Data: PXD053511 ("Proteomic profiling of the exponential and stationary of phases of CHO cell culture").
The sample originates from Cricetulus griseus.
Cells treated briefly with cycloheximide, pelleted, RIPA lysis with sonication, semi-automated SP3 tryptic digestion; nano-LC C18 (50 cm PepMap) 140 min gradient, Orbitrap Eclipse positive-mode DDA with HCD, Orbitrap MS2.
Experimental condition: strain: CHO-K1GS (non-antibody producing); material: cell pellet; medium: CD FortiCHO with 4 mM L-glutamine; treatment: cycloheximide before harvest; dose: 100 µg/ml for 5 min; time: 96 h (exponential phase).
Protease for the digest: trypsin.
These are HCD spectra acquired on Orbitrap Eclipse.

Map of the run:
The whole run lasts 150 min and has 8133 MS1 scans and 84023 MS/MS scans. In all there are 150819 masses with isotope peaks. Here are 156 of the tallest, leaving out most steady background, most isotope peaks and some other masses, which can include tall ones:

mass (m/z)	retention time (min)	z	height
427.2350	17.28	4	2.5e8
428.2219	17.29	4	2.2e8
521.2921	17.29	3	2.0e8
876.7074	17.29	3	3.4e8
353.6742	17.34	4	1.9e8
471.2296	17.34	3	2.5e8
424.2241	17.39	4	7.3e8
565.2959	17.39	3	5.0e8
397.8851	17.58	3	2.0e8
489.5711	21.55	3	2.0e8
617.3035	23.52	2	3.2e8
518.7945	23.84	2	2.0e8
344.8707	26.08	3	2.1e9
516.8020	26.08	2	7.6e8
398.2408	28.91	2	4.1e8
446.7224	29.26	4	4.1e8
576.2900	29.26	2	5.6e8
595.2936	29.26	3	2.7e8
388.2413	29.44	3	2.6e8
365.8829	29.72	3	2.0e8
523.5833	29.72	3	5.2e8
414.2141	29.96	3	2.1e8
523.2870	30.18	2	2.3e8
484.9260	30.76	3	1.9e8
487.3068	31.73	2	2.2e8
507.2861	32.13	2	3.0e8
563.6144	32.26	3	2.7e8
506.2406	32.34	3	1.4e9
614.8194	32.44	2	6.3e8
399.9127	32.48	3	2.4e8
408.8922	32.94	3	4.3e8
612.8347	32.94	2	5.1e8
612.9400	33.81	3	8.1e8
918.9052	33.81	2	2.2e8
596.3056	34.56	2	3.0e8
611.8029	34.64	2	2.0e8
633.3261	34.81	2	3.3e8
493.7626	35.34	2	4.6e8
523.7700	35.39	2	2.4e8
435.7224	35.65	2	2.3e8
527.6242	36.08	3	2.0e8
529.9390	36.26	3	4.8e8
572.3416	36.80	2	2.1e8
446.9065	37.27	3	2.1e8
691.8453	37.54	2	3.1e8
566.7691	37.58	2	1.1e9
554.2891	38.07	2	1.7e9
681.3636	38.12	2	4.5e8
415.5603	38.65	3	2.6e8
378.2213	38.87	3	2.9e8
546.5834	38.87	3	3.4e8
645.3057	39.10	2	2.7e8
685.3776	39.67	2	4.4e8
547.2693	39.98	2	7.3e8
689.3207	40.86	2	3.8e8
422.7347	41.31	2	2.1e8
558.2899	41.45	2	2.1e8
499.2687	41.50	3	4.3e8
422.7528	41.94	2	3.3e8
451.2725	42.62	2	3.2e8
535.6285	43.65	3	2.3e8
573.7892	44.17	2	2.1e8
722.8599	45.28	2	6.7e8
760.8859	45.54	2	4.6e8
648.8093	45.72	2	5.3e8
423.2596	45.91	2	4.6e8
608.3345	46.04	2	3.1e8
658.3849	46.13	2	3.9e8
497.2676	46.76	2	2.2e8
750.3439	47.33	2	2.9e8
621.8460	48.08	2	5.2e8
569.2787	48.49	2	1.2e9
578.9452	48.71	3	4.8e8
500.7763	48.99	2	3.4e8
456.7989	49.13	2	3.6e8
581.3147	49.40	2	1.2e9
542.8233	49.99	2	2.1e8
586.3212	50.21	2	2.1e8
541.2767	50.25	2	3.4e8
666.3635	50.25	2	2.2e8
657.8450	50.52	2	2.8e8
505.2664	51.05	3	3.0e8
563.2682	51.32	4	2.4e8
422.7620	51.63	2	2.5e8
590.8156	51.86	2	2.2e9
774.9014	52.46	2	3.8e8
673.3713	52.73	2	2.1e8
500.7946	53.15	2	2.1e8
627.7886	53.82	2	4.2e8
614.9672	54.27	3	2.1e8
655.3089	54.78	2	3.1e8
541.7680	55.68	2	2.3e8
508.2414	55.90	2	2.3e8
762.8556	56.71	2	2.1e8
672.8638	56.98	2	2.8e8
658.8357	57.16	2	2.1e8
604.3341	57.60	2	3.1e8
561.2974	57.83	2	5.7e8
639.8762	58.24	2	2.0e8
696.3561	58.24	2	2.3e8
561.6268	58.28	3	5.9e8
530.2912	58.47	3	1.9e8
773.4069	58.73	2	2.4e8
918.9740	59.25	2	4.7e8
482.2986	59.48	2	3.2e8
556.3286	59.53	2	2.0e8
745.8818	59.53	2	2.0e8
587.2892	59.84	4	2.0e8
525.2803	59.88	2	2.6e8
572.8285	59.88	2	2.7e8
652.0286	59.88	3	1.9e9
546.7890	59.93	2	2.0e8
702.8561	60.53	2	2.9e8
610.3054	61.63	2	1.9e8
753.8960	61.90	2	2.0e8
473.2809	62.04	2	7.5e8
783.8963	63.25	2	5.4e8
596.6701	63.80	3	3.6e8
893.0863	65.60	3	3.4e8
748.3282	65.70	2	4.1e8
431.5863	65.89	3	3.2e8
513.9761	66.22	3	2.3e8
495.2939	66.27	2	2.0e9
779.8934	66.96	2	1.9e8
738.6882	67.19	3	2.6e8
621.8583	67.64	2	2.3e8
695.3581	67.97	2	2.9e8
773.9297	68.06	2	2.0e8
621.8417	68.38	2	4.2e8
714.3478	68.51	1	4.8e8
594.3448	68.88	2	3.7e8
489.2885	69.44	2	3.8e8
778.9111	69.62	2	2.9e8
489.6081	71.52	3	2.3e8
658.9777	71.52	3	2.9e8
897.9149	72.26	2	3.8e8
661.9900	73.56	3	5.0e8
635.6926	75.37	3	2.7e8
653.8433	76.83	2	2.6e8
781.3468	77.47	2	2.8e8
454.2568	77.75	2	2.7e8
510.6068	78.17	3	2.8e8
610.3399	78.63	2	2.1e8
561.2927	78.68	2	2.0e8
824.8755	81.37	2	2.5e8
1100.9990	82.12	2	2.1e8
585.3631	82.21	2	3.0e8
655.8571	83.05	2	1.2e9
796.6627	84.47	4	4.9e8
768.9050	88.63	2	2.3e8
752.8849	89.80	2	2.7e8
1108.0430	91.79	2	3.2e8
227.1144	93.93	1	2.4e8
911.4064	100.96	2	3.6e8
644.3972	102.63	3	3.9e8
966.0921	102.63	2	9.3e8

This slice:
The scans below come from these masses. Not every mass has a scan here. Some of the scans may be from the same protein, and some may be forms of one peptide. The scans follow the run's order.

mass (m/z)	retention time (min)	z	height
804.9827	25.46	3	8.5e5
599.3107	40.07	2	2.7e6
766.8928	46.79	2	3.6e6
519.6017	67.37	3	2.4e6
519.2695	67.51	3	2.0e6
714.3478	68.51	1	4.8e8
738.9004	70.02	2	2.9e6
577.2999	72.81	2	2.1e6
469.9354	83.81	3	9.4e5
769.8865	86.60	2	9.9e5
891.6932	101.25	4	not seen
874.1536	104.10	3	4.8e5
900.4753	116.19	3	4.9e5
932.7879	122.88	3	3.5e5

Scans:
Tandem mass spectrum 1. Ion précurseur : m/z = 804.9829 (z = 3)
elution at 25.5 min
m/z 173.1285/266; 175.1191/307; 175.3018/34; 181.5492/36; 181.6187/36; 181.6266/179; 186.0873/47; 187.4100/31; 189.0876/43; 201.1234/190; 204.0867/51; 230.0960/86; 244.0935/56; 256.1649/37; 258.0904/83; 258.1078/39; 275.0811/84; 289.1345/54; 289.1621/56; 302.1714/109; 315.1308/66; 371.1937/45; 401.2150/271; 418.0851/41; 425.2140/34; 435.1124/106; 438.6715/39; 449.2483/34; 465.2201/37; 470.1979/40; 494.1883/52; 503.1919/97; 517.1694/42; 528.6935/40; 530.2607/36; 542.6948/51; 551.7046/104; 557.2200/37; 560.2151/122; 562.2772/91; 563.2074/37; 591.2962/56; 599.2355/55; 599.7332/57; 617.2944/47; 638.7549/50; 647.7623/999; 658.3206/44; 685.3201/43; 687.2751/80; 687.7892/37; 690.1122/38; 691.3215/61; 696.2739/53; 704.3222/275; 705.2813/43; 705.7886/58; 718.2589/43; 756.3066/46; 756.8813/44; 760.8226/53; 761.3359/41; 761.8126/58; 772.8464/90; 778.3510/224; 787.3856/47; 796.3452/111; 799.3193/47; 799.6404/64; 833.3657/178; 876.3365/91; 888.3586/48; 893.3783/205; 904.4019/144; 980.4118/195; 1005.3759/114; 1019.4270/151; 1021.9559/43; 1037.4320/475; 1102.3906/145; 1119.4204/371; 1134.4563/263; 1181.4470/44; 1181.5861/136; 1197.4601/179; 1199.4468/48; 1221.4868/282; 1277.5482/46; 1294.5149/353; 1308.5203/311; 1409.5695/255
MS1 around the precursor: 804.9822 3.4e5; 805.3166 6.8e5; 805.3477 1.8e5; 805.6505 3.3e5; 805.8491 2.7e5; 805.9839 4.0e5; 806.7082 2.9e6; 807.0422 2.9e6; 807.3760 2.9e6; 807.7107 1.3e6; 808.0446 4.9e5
Peptide call: C(+57.02)NC(+57.02)KPTDENPC(+57.02)GSDSEC(+57.02)LNR
Match probability: 99%
From: Histone-lysine N-methyltransferase NSD2 (Nsd2, A0A8C2QEJ5)
Peak assignments: y1 +R (175.12), y2 +N (289.16), y4 +C(+57.02)L (562.28), y5 +E (691.32), y6 +S (778.35), y7 +D (893.38), y8 +S (980.41), y9 +G (1037.43), y10 +C(+57.02) (1197.46), y10 2+ (599.24), y11 +P (1294.51), y11 2+ (647.76), b2 +C(+57.02)N (275.08), b3 +C(+57.02) (435.11), b4 +K (563.21), b7 +PTD (876.34), b7 2+ (438.67), b8 +E (1005.38), b8 2+ (503.19), b9 +N (1119.42), b9 2+ (560.22), y9-H2O (1019.43), y11-H2O 2+ (638.75), y12-NH3 2+ (696.27), b3-NH3 (418.09), b8-H2O 2+ (494.19), b9-NH3 (1102.39), b9-NH3 2+ (551.70), b10-NH3 (1199.45), b10-H2O 2+ (599.73), internal PC(+57.02)-CO (230.10), internal EN (244.09), internal PC(+57.02) (258.09), internal C(+57.02)K (289.13), internal PC(+57.02)GSD (517.17), internal PTDEN (557.22)

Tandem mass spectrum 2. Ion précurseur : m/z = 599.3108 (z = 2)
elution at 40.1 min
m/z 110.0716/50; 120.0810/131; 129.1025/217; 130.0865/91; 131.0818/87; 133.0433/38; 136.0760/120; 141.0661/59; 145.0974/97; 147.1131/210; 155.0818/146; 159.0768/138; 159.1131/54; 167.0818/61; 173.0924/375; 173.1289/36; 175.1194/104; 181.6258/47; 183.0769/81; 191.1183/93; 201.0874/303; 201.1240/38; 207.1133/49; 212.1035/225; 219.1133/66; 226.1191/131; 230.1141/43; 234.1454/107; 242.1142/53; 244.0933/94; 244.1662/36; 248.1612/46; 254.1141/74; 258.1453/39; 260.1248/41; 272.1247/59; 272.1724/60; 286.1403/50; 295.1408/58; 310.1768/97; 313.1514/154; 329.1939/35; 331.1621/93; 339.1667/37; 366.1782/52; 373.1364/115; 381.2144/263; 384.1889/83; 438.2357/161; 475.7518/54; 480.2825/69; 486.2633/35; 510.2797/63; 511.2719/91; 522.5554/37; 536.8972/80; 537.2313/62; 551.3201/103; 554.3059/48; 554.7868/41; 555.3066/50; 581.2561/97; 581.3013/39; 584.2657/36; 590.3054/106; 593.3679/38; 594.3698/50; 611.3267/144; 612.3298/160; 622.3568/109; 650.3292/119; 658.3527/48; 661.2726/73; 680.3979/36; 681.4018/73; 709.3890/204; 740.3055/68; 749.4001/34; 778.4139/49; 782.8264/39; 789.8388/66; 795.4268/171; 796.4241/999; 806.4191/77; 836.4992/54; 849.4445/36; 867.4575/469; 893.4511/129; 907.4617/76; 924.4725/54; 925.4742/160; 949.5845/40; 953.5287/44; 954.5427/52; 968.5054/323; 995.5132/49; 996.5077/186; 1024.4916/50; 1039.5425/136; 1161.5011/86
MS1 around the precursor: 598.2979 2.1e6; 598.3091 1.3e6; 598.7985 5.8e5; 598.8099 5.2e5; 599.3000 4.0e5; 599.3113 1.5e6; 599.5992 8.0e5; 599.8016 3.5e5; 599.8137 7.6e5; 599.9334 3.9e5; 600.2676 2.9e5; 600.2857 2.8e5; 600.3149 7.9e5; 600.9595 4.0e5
Peptide call: ASATASSALGFSK
Match probability: 99%
From: Histone-lysine N-methyltransferase NSD2 (Nsd2, A0A8C2QEJ5)
Peak assignments: y1 +K (147.11), y2 +S (234.15), y3 +F (381.21), y4 +G (438.24), y5 +L (551.32), y6 +A (622.36), y7 +S (709.39), y8 +S (796.42), y9 +A (867.46), y10 +T (968.51), y11 +A (1039.54), b2 +AS (159.08), b3 +A (230.11), b4 +T (331.16), y1-H2O (129.10), y1-NH3 (130.09), y8-H2O (778.41), y9-H2O (849.44), y10-H2O 2+ (475.75), y11-H2O 2+ (511.27), y12-H2O 2+ (554.79), b2-H2O (141.07), b3-H2O (212.10), b4-H2O (313.15), b5-H2O (384.19), a2 (131.08), precursor-H2O 2+ (590.31), internal AT-CO (145.10), internal AT-H2O (155.08), internal AT (173.09), internal SAT-H2O (242.11), internal SAT (260.12), immonium F (120.08)

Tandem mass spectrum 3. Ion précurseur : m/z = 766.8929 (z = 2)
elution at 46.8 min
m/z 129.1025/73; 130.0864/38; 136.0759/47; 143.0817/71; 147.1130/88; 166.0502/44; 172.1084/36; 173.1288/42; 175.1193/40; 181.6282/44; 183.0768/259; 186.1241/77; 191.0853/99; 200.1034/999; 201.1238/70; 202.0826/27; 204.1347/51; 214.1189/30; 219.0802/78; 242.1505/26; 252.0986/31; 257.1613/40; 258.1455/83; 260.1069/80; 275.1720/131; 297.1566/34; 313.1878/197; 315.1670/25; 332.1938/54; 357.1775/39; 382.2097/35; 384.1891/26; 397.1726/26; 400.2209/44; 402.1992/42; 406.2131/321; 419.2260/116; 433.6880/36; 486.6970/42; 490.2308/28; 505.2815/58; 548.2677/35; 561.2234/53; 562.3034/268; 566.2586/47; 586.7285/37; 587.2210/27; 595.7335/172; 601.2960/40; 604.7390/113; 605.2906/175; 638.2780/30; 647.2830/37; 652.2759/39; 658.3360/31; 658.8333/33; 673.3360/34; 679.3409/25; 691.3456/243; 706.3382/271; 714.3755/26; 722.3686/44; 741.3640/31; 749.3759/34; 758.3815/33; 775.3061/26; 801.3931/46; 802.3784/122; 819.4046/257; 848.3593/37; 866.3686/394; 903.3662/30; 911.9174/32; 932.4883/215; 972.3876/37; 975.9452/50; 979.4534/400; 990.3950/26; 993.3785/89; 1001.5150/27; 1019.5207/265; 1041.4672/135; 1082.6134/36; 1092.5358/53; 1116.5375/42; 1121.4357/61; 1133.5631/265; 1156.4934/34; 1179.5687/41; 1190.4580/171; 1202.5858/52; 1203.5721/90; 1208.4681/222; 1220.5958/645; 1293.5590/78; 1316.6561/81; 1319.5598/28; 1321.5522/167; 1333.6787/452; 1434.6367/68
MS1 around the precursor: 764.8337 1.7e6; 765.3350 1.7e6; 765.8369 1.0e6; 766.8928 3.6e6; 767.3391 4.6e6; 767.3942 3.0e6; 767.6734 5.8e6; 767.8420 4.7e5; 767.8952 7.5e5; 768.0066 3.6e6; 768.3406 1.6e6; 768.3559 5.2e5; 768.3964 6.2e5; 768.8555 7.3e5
Peptide call: AQLSNSLQEGVMQK
Match probability: 99%
From: Histone-lysine N-methyltransferase NSD2 (Nsd2, A0A8C2QEJ5)
Peak assignments: y1 +K (147.11), y2 +Q (275.17), y3 +M (406.21), y4 +V (505.28), y5 +G (562.30), y6 +E (691.35), y7 +Q (819.40), y8 +L (932.49), y9 +S (1019.52), y10 +N (1133.56), y11 +S (1220.60), y12 +L (1333.68), b2 +AQ (200.10), b3 +L (313.19), b4 +S (400.22), b6 +NS (601.30), b7 +L (714.38), y1-H2O (129.10), y1-NH3 (130.09), y2-H2O (257.16), y2-NH3 (258.15), y6-H2O (673.34), y7-H2O (801.39), y7-NH3 (802.38), y9-H2O (1001.52), y10-NH3 (1116.54), y11-H2O (1202.59), y11-NH3 (1203.57), y12-NH3 (1316.66), y12-H2O 2+ (658.34), y12-NH3 2+ (658.83), y13-H2O 2+ (722.37), b2-NH3 (183.08), b4-H2O (382.21), a2 (172.11), precursor-NH3 2+ (758.38), internal LS-CO (173.13), internal LS (201.12), internal SN (202.08), internal QL (242.15), internal MQ (260.11), internal LSN-H2O (297.16), internal LSN (315.17), internal LSNS (402.20)

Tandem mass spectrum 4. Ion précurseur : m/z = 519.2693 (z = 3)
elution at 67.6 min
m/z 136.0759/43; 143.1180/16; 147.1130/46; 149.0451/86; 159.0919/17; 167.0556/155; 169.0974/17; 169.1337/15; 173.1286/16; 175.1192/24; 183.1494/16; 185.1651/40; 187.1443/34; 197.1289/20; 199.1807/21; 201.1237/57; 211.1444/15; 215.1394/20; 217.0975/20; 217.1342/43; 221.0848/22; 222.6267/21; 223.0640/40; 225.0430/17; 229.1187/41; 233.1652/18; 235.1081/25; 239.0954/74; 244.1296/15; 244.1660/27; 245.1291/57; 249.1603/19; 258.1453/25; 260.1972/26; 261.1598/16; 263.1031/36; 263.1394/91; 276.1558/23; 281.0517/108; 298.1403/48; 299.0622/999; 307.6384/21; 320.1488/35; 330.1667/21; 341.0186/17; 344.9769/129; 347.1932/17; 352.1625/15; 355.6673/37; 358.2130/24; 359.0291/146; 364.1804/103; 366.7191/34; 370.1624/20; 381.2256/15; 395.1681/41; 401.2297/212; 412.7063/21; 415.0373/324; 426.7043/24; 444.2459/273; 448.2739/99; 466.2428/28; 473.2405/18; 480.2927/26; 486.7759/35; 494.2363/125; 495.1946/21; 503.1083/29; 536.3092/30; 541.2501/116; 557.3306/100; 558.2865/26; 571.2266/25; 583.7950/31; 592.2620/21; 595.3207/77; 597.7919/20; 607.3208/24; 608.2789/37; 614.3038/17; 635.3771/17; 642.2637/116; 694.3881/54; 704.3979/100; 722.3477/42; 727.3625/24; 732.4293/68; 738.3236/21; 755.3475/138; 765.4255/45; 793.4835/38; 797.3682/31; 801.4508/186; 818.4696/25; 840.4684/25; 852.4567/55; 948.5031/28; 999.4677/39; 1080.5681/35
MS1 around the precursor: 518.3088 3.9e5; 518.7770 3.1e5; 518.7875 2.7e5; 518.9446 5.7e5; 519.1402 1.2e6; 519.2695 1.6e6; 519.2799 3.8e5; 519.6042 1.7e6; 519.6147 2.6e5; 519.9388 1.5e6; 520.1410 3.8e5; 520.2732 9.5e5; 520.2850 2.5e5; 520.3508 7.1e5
Peptide call: FNGHDALPFLPAEK
Match probability: 99%
From: Histone-lysine N-methyltransferase NSD2 (Nsd2, A0A8C2QEJ5)
Peak assignments: y1 +K (147.11), y2 +E (276.16), y3 +A (347.19), y4 +P (444.25), y4 2+ (222.63), y5 +L (557.33), y6 +F (704.40), y7 +P (801.45), y7 2+ (401.23), b5 (571.23), b6 +A (642.26), b7 +L (755.35), b8 2+ +P (426.70), b9 +F (999.47), y2-H2O (258.15), y3-NH3 (330.17), b7-NH3 (738.32), internal PAE (298.14), internal LPF (358.21)

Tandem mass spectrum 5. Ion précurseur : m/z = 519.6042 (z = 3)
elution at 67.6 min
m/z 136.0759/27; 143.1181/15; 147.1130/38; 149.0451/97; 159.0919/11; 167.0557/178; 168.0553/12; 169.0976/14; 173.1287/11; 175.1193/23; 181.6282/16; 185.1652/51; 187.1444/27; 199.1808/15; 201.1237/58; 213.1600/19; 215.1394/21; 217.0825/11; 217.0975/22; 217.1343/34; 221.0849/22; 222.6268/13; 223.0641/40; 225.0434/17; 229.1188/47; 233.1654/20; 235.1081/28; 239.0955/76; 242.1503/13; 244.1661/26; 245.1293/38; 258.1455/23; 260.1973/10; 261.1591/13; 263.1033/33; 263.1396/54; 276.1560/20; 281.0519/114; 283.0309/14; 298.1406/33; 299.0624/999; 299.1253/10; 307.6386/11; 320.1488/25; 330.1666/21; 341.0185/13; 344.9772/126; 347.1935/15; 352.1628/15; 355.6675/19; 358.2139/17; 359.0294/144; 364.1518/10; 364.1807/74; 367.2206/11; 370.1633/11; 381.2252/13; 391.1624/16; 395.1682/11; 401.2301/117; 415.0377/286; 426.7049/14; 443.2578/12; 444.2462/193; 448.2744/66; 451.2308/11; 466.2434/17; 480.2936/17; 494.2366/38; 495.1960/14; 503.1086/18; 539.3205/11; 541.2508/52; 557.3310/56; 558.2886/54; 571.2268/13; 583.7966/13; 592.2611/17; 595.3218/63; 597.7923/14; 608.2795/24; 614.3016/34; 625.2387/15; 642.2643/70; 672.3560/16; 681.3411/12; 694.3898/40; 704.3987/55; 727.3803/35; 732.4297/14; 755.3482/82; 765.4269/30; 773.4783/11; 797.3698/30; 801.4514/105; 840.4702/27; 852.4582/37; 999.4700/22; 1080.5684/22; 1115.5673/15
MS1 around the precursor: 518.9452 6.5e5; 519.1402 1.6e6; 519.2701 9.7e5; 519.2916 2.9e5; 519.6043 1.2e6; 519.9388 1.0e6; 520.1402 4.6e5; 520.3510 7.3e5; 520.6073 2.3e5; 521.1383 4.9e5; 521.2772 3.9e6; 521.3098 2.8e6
Peptide call: FNGHDALPFLPAEK as its M+1 isotope
Match probability: 99%
From: Histone-lysine N-methyltransferase NSD2 (Nsd2, A0A8C2QEJ5)
Peak assignments: y1 +K (147.11), y2 +E (276.16), y3 +A (347.19), y4 +P (444.25), y4 2+ (222.63), y5 +L (557.33), y6 +F (704.40), y7 +P (801.45), y7 2+ (401.23), b5 (571.23), b6 +A (642.26), b7 +L (755.35), b8 2+ +P (426.70), b9 +F (999.47), y2-H2O (258.15), y3-NH3 (330.17), y5-H2O (539.32), b6-NH3 (625.24)

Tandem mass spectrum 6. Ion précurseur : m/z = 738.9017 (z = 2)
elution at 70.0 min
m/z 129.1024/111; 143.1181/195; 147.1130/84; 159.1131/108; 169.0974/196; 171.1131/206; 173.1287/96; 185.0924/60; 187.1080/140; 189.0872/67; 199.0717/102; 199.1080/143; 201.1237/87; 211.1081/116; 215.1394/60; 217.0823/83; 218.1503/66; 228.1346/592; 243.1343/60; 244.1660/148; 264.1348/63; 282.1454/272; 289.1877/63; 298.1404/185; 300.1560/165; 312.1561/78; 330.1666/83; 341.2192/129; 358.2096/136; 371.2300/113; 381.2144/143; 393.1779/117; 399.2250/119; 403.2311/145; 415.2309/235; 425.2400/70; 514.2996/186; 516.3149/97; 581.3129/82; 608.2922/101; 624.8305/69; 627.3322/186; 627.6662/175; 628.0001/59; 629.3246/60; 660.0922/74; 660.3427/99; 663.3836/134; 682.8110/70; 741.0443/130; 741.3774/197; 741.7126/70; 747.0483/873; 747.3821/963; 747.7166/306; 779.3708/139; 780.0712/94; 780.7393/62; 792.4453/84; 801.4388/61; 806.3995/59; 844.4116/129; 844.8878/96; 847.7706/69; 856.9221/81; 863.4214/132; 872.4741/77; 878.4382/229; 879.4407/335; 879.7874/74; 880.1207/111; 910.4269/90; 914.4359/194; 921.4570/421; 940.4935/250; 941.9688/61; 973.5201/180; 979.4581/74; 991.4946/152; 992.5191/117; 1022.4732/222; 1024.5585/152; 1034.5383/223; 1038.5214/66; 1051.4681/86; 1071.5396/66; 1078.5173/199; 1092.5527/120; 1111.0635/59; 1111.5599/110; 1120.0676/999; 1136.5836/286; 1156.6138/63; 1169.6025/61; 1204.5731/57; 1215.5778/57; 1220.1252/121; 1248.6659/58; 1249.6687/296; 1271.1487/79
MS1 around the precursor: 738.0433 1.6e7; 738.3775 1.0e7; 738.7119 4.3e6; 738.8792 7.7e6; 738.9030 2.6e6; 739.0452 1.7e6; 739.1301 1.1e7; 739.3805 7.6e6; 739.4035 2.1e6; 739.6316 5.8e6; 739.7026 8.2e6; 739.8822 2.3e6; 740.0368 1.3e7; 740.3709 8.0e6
Peptide call: VQIYTADISEIPK
Match probability: 90%
From: Histone-lysine N-methyltransferase NSD2 (Nsd2, A0A8C2QEJ5)
Peak assignments: y1 +K (147.11), y2 +P (244.17), y7 (801.44), y8 +A (872.47), y9 +T (973.52), y10 +Y (1136.58), y11 +I (1249.67), b2 +VQ (228.13), b3 +I (341.22), y1-H2O (129.10), b2-NH3 (211.11)
Likely co-fragmented peptide: EVTLLGQNVNSFR (2+, m/z 738.90): b3 (330.17), y8 (921.46), y9 (1034.54), y11 (1248.67)

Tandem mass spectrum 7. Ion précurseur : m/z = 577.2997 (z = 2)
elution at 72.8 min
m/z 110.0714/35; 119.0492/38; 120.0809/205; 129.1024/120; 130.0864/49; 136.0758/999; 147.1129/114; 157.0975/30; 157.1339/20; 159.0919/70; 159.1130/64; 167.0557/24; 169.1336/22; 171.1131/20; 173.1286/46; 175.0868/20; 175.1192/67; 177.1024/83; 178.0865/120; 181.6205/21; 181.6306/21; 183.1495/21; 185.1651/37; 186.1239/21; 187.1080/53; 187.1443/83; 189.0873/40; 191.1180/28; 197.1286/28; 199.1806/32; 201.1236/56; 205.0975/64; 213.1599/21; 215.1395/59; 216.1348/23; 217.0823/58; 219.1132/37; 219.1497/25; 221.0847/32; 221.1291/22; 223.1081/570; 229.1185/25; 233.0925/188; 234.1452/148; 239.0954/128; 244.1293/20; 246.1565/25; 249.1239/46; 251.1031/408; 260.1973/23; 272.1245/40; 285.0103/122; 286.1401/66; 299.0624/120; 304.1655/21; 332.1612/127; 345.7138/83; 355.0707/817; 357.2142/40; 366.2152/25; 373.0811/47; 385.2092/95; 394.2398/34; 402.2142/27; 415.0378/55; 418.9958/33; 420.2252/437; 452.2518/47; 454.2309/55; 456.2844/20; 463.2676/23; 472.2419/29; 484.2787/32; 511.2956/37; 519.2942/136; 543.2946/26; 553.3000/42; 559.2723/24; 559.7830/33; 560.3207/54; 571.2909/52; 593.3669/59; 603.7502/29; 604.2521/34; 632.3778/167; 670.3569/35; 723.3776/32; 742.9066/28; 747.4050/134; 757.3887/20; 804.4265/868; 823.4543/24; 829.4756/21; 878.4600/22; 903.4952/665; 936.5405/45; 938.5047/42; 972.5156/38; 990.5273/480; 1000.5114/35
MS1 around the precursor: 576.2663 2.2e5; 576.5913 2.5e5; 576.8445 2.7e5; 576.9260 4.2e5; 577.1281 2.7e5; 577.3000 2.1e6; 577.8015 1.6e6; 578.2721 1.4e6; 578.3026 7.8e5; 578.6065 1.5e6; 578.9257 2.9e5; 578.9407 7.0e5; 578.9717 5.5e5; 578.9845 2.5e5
Peptide call: YSVGDLVWSK
Match probability: 99%
From: Histone-lysine N-methyltransferase NSD2 (Nsd2, A0A8C2QEJ5)
Peak assignments: y1 +K (147.11), y2 +S (234.15), y3 +W (420.23), y4 +V (519.29), y5 +L (632.38), y6 +D (747.41), y7 +G (804.43), y8 +V (903.50), y8 2+ (452.25), y9 +S (990.53), b2 +YS (251.10), y1-H2O (129.10), y1-NH3 (130.09), y2-H2O (216.13), y3-H2O (402.21), y9-H2O (972.52), b2-H2O (233.09), b3-H2O (332.16), a2 (223.11), internal VG (157.10), internal SV-CO (159.11), internal LV-CO (185.17), internal SV (187.11), internal DL-CO (201.12), internal LV (213.16), internal DL (229.12), internal SVG (244.13), internal VGD (272.12), internal GDL (286.14), internal VGDL (385.21), immonium Y (136.08), immonium W (159.09)

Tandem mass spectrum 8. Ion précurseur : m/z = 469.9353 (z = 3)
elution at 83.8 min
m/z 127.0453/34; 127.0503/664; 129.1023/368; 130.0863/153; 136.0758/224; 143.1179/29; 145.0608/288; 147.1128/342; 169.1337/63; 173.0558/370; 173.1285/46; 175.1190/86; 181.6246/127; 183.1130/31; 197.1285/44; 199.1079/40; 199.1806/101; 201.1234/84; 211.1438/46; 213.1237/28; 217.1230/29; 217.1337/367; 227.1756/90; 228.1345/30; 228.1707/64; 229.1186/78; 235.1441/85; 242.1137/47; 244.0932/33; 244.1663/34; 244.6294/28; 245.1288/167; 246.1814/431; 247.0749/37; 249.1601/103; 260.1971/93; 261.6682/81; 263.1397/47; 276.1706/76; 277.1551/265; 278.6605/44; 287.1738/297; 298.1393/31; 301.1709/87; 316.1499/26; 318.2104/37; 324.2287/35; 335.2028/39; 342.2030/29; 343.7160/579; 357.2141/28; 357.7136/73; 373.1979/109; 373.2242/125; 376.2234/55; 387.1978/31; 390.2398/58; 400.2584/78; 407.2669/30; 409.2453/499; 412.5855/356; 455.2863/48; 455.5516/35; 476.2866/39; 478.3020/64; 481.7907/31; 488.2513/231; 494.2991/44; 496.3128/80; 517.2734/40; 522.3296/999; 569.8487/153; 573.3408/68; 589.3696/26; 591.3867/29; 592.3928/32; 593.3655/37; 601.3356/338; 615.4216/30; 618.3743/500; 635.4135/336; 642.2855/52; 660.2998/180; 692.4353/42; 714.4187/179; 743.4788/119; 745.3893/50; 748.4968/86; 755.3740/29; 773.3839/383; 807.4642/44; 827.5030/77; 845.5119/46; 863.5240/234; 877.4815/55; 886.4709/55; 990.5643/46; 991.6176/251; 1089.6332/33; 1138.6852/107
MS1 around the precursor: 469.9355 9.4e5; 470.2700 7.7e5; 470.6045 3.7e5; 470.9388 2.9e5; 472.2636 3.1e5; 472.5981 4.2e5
Peptide call: GDPFKDIILYVK
Match probability: 99%
From: xanthine dehydrogenase (I79_014624, G3HUL2)
Peak assignments: y1 +K (147.11), y2 +V (246.18), y3 +Y (409.25), y4 +L (522.33), y4 2+ (261.67), y5 +I (635.41), y5 2+ (318.21), y6 +I (748.50), y7 +D (863.52), y8 +K (991.62), y8 2+ (496.31), y9 +F (1138.69), y9 2+ (569.85), y10 2+ +P (618.37), y10 3+ (412.59), b2 +GD (173.06), b6 (660.30), b7 +I (773.38), b7 2+ (387.20), b8 +I (886.47), y1-H2O (129.10), y1-NH3 (130.09), y2-H2O (228.17), y7-H2O (845.51), b6-H2O (642.29), b7-H2O (755.37), a2 (145.06), a3 (242.11), a7 (745.39), internal II-CO (199.18), internal DI-CO (201.12), internal PF-CO (217.13), internal II (227.18), internal DI (229.12), internal YV-CO (235.14), internal PF (245.13), internal LY-CO (249.16), internal YV (263.14), internal FK (276.17), internal LY (277.16), internal DII (342.20), internal KDI (357.21), internal PFK (373.22), internal LYV (376.22), internal ILY (390.24), internal DIIL (455.29), internal DPFK (488.25), internal PFKDI (601.34), internal PFKDII (714.42), immonium Y (136.08)

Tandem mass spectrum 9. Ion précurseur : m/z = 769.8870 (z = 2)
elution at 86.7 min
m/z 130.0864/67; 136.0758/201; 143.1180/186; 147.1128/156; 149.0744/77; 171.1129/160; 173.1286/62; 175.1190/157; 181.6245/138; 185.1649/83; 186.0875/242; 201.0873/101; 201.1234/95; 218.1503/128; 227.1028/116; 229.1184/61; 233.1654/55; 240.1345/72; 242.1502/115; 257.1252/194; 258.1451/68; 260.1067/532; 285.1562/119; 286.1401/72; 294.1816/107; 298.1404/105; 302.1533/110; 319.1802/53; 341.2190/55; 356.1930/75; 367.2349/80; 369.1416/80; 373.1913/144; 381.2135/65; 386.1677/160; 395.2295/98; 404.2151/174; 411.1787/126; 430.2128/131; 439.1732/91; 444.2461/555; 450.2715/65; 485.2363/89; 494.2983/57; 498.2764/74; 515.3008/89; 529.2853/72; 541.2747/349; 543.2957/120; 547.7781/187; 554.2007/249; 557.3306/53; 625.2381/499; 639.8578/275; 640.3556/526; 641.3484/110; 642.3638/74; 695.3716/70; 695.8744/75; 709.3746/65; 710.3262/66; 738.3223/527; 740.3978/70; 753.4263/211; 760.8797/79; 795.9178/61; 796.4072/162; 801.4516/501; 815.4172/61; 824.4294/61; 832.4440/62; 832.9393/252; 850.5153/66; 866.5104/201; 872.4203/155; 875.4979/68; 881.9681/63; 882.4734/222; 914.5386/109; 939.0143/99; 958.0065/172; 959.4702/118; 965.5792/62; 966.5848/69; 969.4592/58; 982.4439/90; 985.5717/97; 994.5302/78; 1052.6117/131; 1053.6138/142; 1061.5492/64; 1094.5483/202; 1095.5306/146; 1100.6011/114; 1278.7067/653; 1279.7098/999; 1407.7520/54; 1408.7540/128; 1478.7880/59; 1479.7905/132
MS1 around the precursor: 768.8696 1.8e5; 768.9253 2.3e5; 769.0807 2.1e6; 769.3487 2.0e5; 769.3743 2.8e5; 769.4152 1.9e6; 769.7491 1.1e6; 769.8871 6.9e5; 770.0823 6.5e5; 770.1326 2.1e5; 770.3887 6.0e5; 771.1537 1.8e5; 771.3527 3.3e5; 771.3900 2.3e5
Relative to scan 4, this peptide measures about 17.03 Da lighter. Recurring here: that scan's y1, y4, y5 and y7. Moved by the same mass: that scan's b5 to 554.20, b6 to 625.24, b7 to 738.32, b9 to 982.44.
Peptide call: FN(-17.03)GHDALPFLPAEK
Match probability: 70%
Close rivals: something unlisted (30%)
From: Histone-lysine N-methyltransferase NSD2 (Nsd2, A0A8C2QEJ5), if the peptide is right
Peak assignments: y1 +K (147.11), y4 +PAE (444.25), y5 +L (557.33), y7 +PF (801.45), y8 +L (914.54), y9 +A (985.57), y10 +D (1100.60), b4 (439.17), b5 +D (554.20), b6 +A (625.24), b7 +L (738.32), b9 +PF (982.44), b10 +L (1095.53), y1-NH3 (130.09), y2-H2O (258.15), a4 (411.18), a7 (710.33), precursor-H2O 2+ (760.88), internal PAE (298.14)

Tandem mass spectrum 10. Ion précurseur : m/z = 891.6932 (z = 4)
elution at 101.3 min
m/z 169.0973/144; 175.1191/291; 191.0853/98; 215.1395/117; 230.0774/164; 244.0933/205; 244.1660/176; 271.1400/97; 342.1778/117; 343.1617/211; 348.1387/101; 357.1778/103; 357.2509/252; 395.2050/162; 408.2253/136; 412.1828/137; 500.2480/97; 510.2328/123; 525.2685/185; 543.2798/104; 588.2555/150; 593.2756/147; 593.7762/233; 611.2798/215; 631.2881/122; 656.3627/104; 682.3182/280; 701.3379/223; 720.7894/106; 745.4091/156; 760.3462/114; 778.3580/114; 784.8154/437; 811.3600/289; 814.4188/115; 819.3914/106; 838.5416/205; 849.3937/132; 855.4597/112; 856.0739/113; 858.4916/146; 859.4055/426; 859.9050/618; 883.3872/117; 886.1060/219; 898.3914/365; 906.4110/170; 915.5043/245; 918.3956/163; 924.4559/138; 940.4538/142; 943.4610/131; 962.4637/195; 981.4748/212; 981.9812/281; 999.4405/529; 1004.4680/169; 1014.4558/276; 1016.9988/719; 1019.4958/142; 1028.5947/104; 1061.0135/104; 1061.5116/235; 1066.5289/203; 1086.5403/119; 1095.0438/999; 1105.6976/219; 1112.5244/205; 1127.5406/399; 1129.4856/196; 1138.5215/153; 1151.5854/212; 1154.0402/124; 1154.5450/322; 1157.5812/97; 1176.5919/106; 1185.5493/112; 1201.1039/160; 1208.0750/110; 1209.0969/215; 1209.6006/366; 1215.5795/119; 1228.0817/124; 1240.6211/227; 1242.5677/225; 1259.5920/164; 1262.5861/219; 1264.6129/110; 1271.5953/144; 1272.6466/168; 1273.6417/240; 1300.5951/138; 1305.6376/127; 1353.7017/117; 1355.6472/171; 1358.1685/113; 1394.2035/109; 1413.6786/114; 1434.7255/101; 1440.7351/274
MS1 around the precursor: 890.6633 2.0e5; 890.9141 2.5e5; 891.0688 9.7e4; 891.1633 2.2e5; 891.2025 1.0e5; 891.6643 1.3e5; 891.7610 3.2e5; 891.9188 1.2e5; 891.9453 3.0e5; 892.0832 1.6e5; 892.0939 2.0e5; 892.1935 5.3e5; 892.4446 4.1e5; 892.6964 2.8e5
Peptide call: AAAGASAMFAGLQDLGVANGEDLKETLTNC(+57.02)TEPLK
Match probability: 99%
From: Negative elongation factor complex member B (A0A8C2M7C9)
Peak assignments: y3 +PLK (357.25), y8 (962.46), y10 +TL (1176.59), y11 +E (1305.64), y16 2+ (924.46), y17 2+ +N (981.47), y18 2+ +A (1017.00), y19 2+ +V (1066.53), y20 2+ +G (1095.04), y21 2+ +L (1151.59), y22 2+ +D (1209.10), y25 2+ +GLQ (1358.17), b4 (271.14), b5 +A (342.18), b7 +SA (500.25), b8 +M (631.29), b9 +F (778.36), b10 +A (849.39), b11 +G (906.41), b12 +L (1019.50), b14 +QD (1262.59), y20-NH3 2+ (1086.54), y23-NH3 2+ (1264.61), b9-H2O (760.35), internal LQD (357.18), y17 2+ 13C (981.98), y22 2+ 13C (1209.60)
Likely co-fragmented peptide: LSEEEILENQDLFLTSEATDYGR (3+, m/z 891.43): y1 (175.12), y3 (395.21), y4 (510.23), b5 (588.26), y5 (611.28), y6 (682.32), b6 (701.34), y7 (811.36), b7 (814.42), y8 (898.39), b8 (943.46), y9 (999.44), y10 (1112.52), y11 (1259.59), b11 (1300.60), b12 (1413.68)

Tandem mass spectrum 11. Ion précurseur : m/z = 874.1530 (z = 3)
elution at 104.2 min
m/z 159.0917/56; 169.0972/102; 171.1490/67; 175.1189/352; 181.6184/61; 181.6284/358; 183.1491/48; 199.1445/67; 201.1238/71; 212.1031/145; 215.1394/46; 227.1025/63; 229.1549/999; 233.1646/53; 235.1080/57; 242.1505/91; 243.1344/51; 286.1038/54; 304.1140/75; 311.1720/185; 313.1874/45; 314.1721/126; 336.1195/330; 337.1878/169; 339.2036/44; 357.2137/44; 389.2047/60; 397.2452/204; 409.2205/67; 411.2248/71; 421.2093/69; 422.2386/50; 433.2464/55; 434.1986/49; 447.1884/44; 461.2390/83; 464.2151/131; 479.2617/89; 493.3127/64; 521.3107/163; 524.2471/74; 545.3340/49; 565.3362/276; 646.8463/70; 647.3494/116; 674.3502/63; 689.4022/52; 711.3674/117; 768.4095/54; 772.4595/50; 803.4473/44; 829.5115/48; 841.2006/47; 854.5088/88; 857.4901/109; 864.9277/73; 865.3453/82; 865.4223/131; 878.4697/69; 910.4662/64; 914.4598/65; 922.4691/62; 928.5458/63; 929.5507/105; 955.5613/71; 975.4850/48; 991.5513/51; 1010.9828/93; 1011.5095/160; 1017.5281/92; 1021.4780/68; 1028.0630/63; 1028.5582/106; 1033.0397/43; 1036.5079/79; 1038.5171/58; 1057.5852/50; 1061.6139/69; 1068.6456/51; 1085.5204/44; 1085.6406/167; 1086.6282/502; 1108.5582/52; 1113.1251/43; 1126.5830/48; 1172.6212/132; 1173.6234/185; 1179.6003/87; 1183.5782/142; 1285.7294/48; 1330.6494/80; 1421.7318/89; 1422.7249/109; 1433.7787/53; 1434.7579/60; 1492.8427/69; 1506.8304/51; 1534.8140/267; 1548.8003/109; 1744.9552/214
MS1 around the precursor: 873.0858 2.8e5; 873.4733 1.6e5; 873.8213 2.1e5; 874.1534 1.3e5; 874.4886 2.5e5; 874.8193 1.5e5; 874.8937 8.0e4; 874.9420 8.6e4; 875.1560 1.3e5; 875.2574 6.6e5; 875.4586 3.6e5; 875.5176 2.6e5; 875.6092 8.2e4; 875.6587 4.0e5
Peptide call: KPSPTQAAETPALELPLPNVPAPAPL as its M+1 isotope
Match probability: 90%
From: Negative elongation factor complex member B (A0A8C2M7C9)
Peak assignments: y2 +PL (229.15), y4 +PA (397.25), y6 +PA (565.34), y11 (1085.64), b3 +KPS (313.19), b9 (910.47), b10 +T (1011.51), b11 +P (1108.56), b12 +A (1179.60), b13 2+ +L (646.85), b14 +E (1421.73), b14 2+ (711.37), b15 +L (1534.81), b17 +PL (1744.96), b20 2+ +PNV (1028.06), b6-H2O 2+ (311.17), internal ALE (314.17), internal PAPA (337.19), internal PALE (411.22), internal PLPN (422.24), internal PNVPA (479.26), internal PLPNV (521.31), b13 2+ 13C (647.35), b20 2+ 13C (1028.56), b14 13C (1422.72)

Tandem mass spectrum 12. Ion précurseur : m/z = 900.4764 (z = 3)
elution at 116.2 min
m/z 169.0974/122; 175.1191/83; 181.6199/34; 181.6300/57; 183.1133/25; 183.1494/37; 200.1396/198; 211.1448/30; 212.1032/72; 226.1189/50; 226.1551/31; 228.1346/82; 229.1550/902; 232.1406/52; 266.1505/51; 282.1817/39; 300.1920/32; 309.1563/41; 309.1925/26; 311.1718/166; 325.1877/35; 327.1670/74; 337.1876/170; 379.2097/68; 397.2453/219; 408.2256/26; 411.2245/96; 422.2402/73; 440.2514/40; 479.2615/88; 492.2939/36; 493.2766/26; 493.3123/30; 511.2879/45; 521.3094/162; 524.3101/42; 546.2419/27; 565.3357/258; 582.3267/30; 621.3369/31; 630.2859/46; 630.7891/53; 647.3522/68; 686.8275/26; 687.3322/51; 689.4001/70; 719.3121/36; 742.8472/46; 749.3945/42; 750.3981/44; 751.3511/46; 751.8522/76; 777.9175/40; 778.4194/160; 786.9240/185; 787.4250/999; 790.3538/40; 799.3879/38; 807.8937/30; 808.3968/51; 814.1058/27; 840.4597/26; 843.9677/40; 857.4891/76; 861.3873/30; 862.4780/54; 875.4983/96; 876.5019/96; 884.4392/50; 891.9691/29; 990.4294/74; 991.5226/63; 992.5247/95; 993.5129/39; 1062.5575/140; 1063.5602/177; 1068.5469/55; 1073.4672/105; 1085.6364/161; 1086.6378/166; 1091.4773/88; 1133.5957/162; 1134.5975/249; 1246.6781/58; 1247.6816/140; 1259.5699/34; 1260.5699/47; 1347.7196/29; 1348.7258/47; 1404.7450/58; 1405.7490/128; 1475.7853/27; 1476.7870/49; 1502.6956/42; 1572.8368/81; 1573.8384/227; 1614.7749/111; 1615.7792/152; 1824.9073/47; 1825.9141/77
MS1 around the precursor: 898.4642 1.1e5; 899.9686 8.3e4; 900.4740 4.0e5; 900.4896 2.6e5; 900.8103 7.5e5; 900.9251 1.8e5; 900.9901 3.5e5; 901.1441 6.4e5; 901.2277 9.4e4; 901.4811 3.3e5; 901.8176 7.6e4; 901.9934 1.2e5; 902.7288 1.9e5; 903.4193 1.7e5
Peptide call: KPS(+79.97)PTQAAETPALELPLPNVPAPAPL
Match probability: 65%
Close rivals: KPSPT(+79.97)QAAETPALELPLPNVPAPAPL (5%); something unlisted (30%)
Positional isomers that this scan does not fully resolve.
From: Negative elongation factor complex member B (A0A8C2M7C9), if the peptide is right
Peak assignments (best match): y2 +PL (229.16), y3 +A (300.19), y4 +P (397.25), y6 +PA (565.34), y9 +PNV (875.50), y11 +PL (1085.64), b2 +KP (226.16), b6 (719.31), b7 +A (790.35), b8 +A (861.39), b9 +E (990.43), b10 +T (1091.48), b10 2+ (546.24), b12 +PA (1259.57), b12 2+ (630.29), b13 2+ +L (686.83), b14 2+ +E (751.35), b15 +L (1614.77), b15 2+ (807.89), b17 +PL (1824.91), y2-H2O (211.14), y3-H2O (282.18), b5-H3PO4 (493.28), b6-H3PO4 (621.34), b6-H3PO4 2+ (311.17), b10-H2O (1073.47), internal PAP (266.15), internal PTQ-H2O (309.16), internal LPN (325.19), internal PTQ (327.17), internal PAPA (337.19), internal PNVP (408.23), internal PALE (411.22), internal PLPN (422.24), internal PNVPA (479.26), internal PLPNV (521.31), internal PALEL (524.31), b12 2+ 13C (630.79), b14 2+ 13C (751.85), b15 2+ 13C (808.40), y9 13C (876.50), y11 13C (1086.64), b12 13C (1260.57), b15 13C (1615.78), b17 13C (1825.91)

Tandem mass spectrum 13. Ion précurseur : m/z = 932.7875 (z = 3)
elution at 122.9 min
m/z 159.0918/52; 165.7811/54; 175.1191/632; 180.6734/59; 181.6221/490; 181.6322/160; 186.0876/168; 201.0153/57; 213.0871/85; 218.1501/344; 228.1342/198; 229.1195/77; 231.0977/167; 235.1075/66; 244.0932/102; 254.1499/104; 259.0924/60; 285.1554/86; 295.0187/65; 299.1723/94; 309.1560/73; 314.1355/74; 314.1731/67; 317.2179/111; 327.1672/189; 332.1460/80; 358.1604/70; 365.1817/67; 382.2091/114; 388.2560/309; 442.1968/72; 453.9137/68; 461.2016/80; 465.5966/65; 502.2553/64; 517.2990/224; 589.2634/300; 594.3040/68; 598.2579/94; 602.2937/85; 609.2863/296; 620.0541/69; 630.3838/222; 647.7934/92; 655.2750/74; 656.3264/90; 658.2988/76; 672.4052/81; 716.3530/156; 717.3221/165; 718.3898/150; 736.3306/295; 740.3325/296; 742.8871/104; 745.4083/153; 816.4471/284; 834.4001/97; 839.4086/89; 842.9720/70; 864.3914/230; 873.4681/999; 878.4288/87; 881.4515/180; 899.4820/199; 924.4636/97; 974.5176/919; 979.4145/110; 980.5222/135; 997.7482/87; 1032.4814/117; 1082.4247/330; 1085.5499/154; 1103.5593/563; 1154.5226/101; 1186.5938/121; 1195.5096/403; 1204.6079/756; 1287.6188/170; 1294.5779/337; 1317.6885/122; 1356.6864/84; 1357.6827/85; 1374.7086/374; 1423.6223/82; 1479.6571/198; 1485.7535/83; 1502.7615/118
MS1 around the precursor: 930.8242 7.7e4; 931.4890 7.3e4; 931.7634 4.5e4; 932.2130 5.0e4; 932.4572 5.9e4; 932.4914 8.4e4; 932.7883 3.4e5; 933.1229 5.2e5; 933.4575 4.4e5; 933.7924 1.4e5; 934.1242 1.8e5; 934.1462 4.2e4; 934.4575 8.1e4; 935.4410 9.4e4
Peptide call: FDPTQFQDCIVQGLTETGADLEAVAK
Match probability: 99%
From: xanthine dehydrogenase (I79_014624, G3HUL2)
Peak assignments: y2 +AK (218.15), y3 +V (317.22), y4 +A (388.26), y5 +E (517.30), y6 +L (630.38), y7 +D (745.41), y8 +A (816.45), y9 +G (873.47), y10 +T (974.52), y11 +E (1103.56), y12 +T (1204.61), y13 +L (1317.69), y14 +G (1374.71), y15 +Q (1502.76), b4 (461.20), b5 +Q (589.26), b6 +F (736.33), b7 +Q (864.39), b8 +D (979.41), b9 +C (1082.42), b10 +I (1195.51), b11 +V (1294.58), b13 +QG (1479.66), y11-H2O (1085.55), y12-H2O (1186.59), y14-NH3 (1357.68), y15-NH3 (1485.75), y15-H2O 2+ (742.89), a2 (235.11), internal QG (186.09), internal DP (213.09), internal VQ (228.13), internal DL (229.12), internal TE (231.10), internal QD (244.09), internal VQG (285.16), internal QGL (299.17), internal PTQ-H2O (309.16), internal DPT (314.14), internal LEA (314.17), internal PTQ (327.17), internal TET (332.15), internal DLE (358.16), internal DPTQ (442.20), internal PTQFQ (602.29), internal PTQFQD (717.32)

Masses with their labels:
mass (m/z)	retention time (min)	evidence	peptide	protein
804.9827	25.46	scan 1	C(+57.02)NC(+57.02)KPTDENPC(+57.02)GSDSEC(+57.02)LNR	Nsd2
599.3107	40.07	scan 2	ASATASSALGFSK	Nsd2
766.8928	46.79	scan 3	AQLSNSLQEGVMQK	Nsd2
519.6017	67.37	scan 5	FNGHDALPFLPAEK as its M+1 isotope	Nsd2
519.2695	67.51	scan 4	FNGHDALPFLPAEK	Nsd2
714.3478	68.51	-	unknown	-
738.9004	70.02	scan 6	VQIYTADISEIPK	Nsd2
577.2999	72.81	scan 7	YSVGDLVWSK	Nsd2
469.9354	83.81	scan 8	GDPFKDIILYVK	xanthine dehydrogenase (G3HUL2)
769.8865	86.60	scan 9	FN(-17.03)GHDALPFLPAEK (uncertain)	Nsd2, if the peptide is right
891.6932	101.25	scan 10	AAAGASAMFAGLQDLGVANGEDLKETLTNC(+57.02)TEPLK	Negative elongation factor complex member B (A0A8C2M7C9)
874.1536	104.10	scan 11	KPSPTQAAETPALELPLPNVPAPAPL as its M+1 isotope	Negative elongation factor complex member B (A0A8C2M7C9)
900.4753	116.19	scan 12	KPS(+79.97)PTQAAETPALELPLPNVPAPAPL (uncertain)	Negative elongation factor complex member B (A0A8C2M7C9), if the peptide is right
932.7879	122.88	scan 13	FDPTQFQDCIVQGLTETGADLEAVAK	xanthine dehydrogenase (G3HUL2)

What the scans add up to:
- Scans 1, 2, 3, 4, 5, 6 and 7: 6 peptides of Histone-lysine N-methyltransferase NSD2 (Nsd2, A0A8C2QEJ5). These scans cover residues 51-78, 219-228, 602-614 and 1002-1034 of its 1364 residues. Scan 9 may belong here too.
- Scans 8 and 13: 2 peptides of xanthine dehydrogenase (I79_014624, G3HUL2). These scans cover residues 2856-2881 and 3097-3108 of its 3236 residues.
- Scans 10 and 11: 2 peptides of Negative elongation factor complex member B (A0A8C2M7C9). These scans cover residues 45-79 and 606-631 of its 631 residues. Scan 12 may belong here too.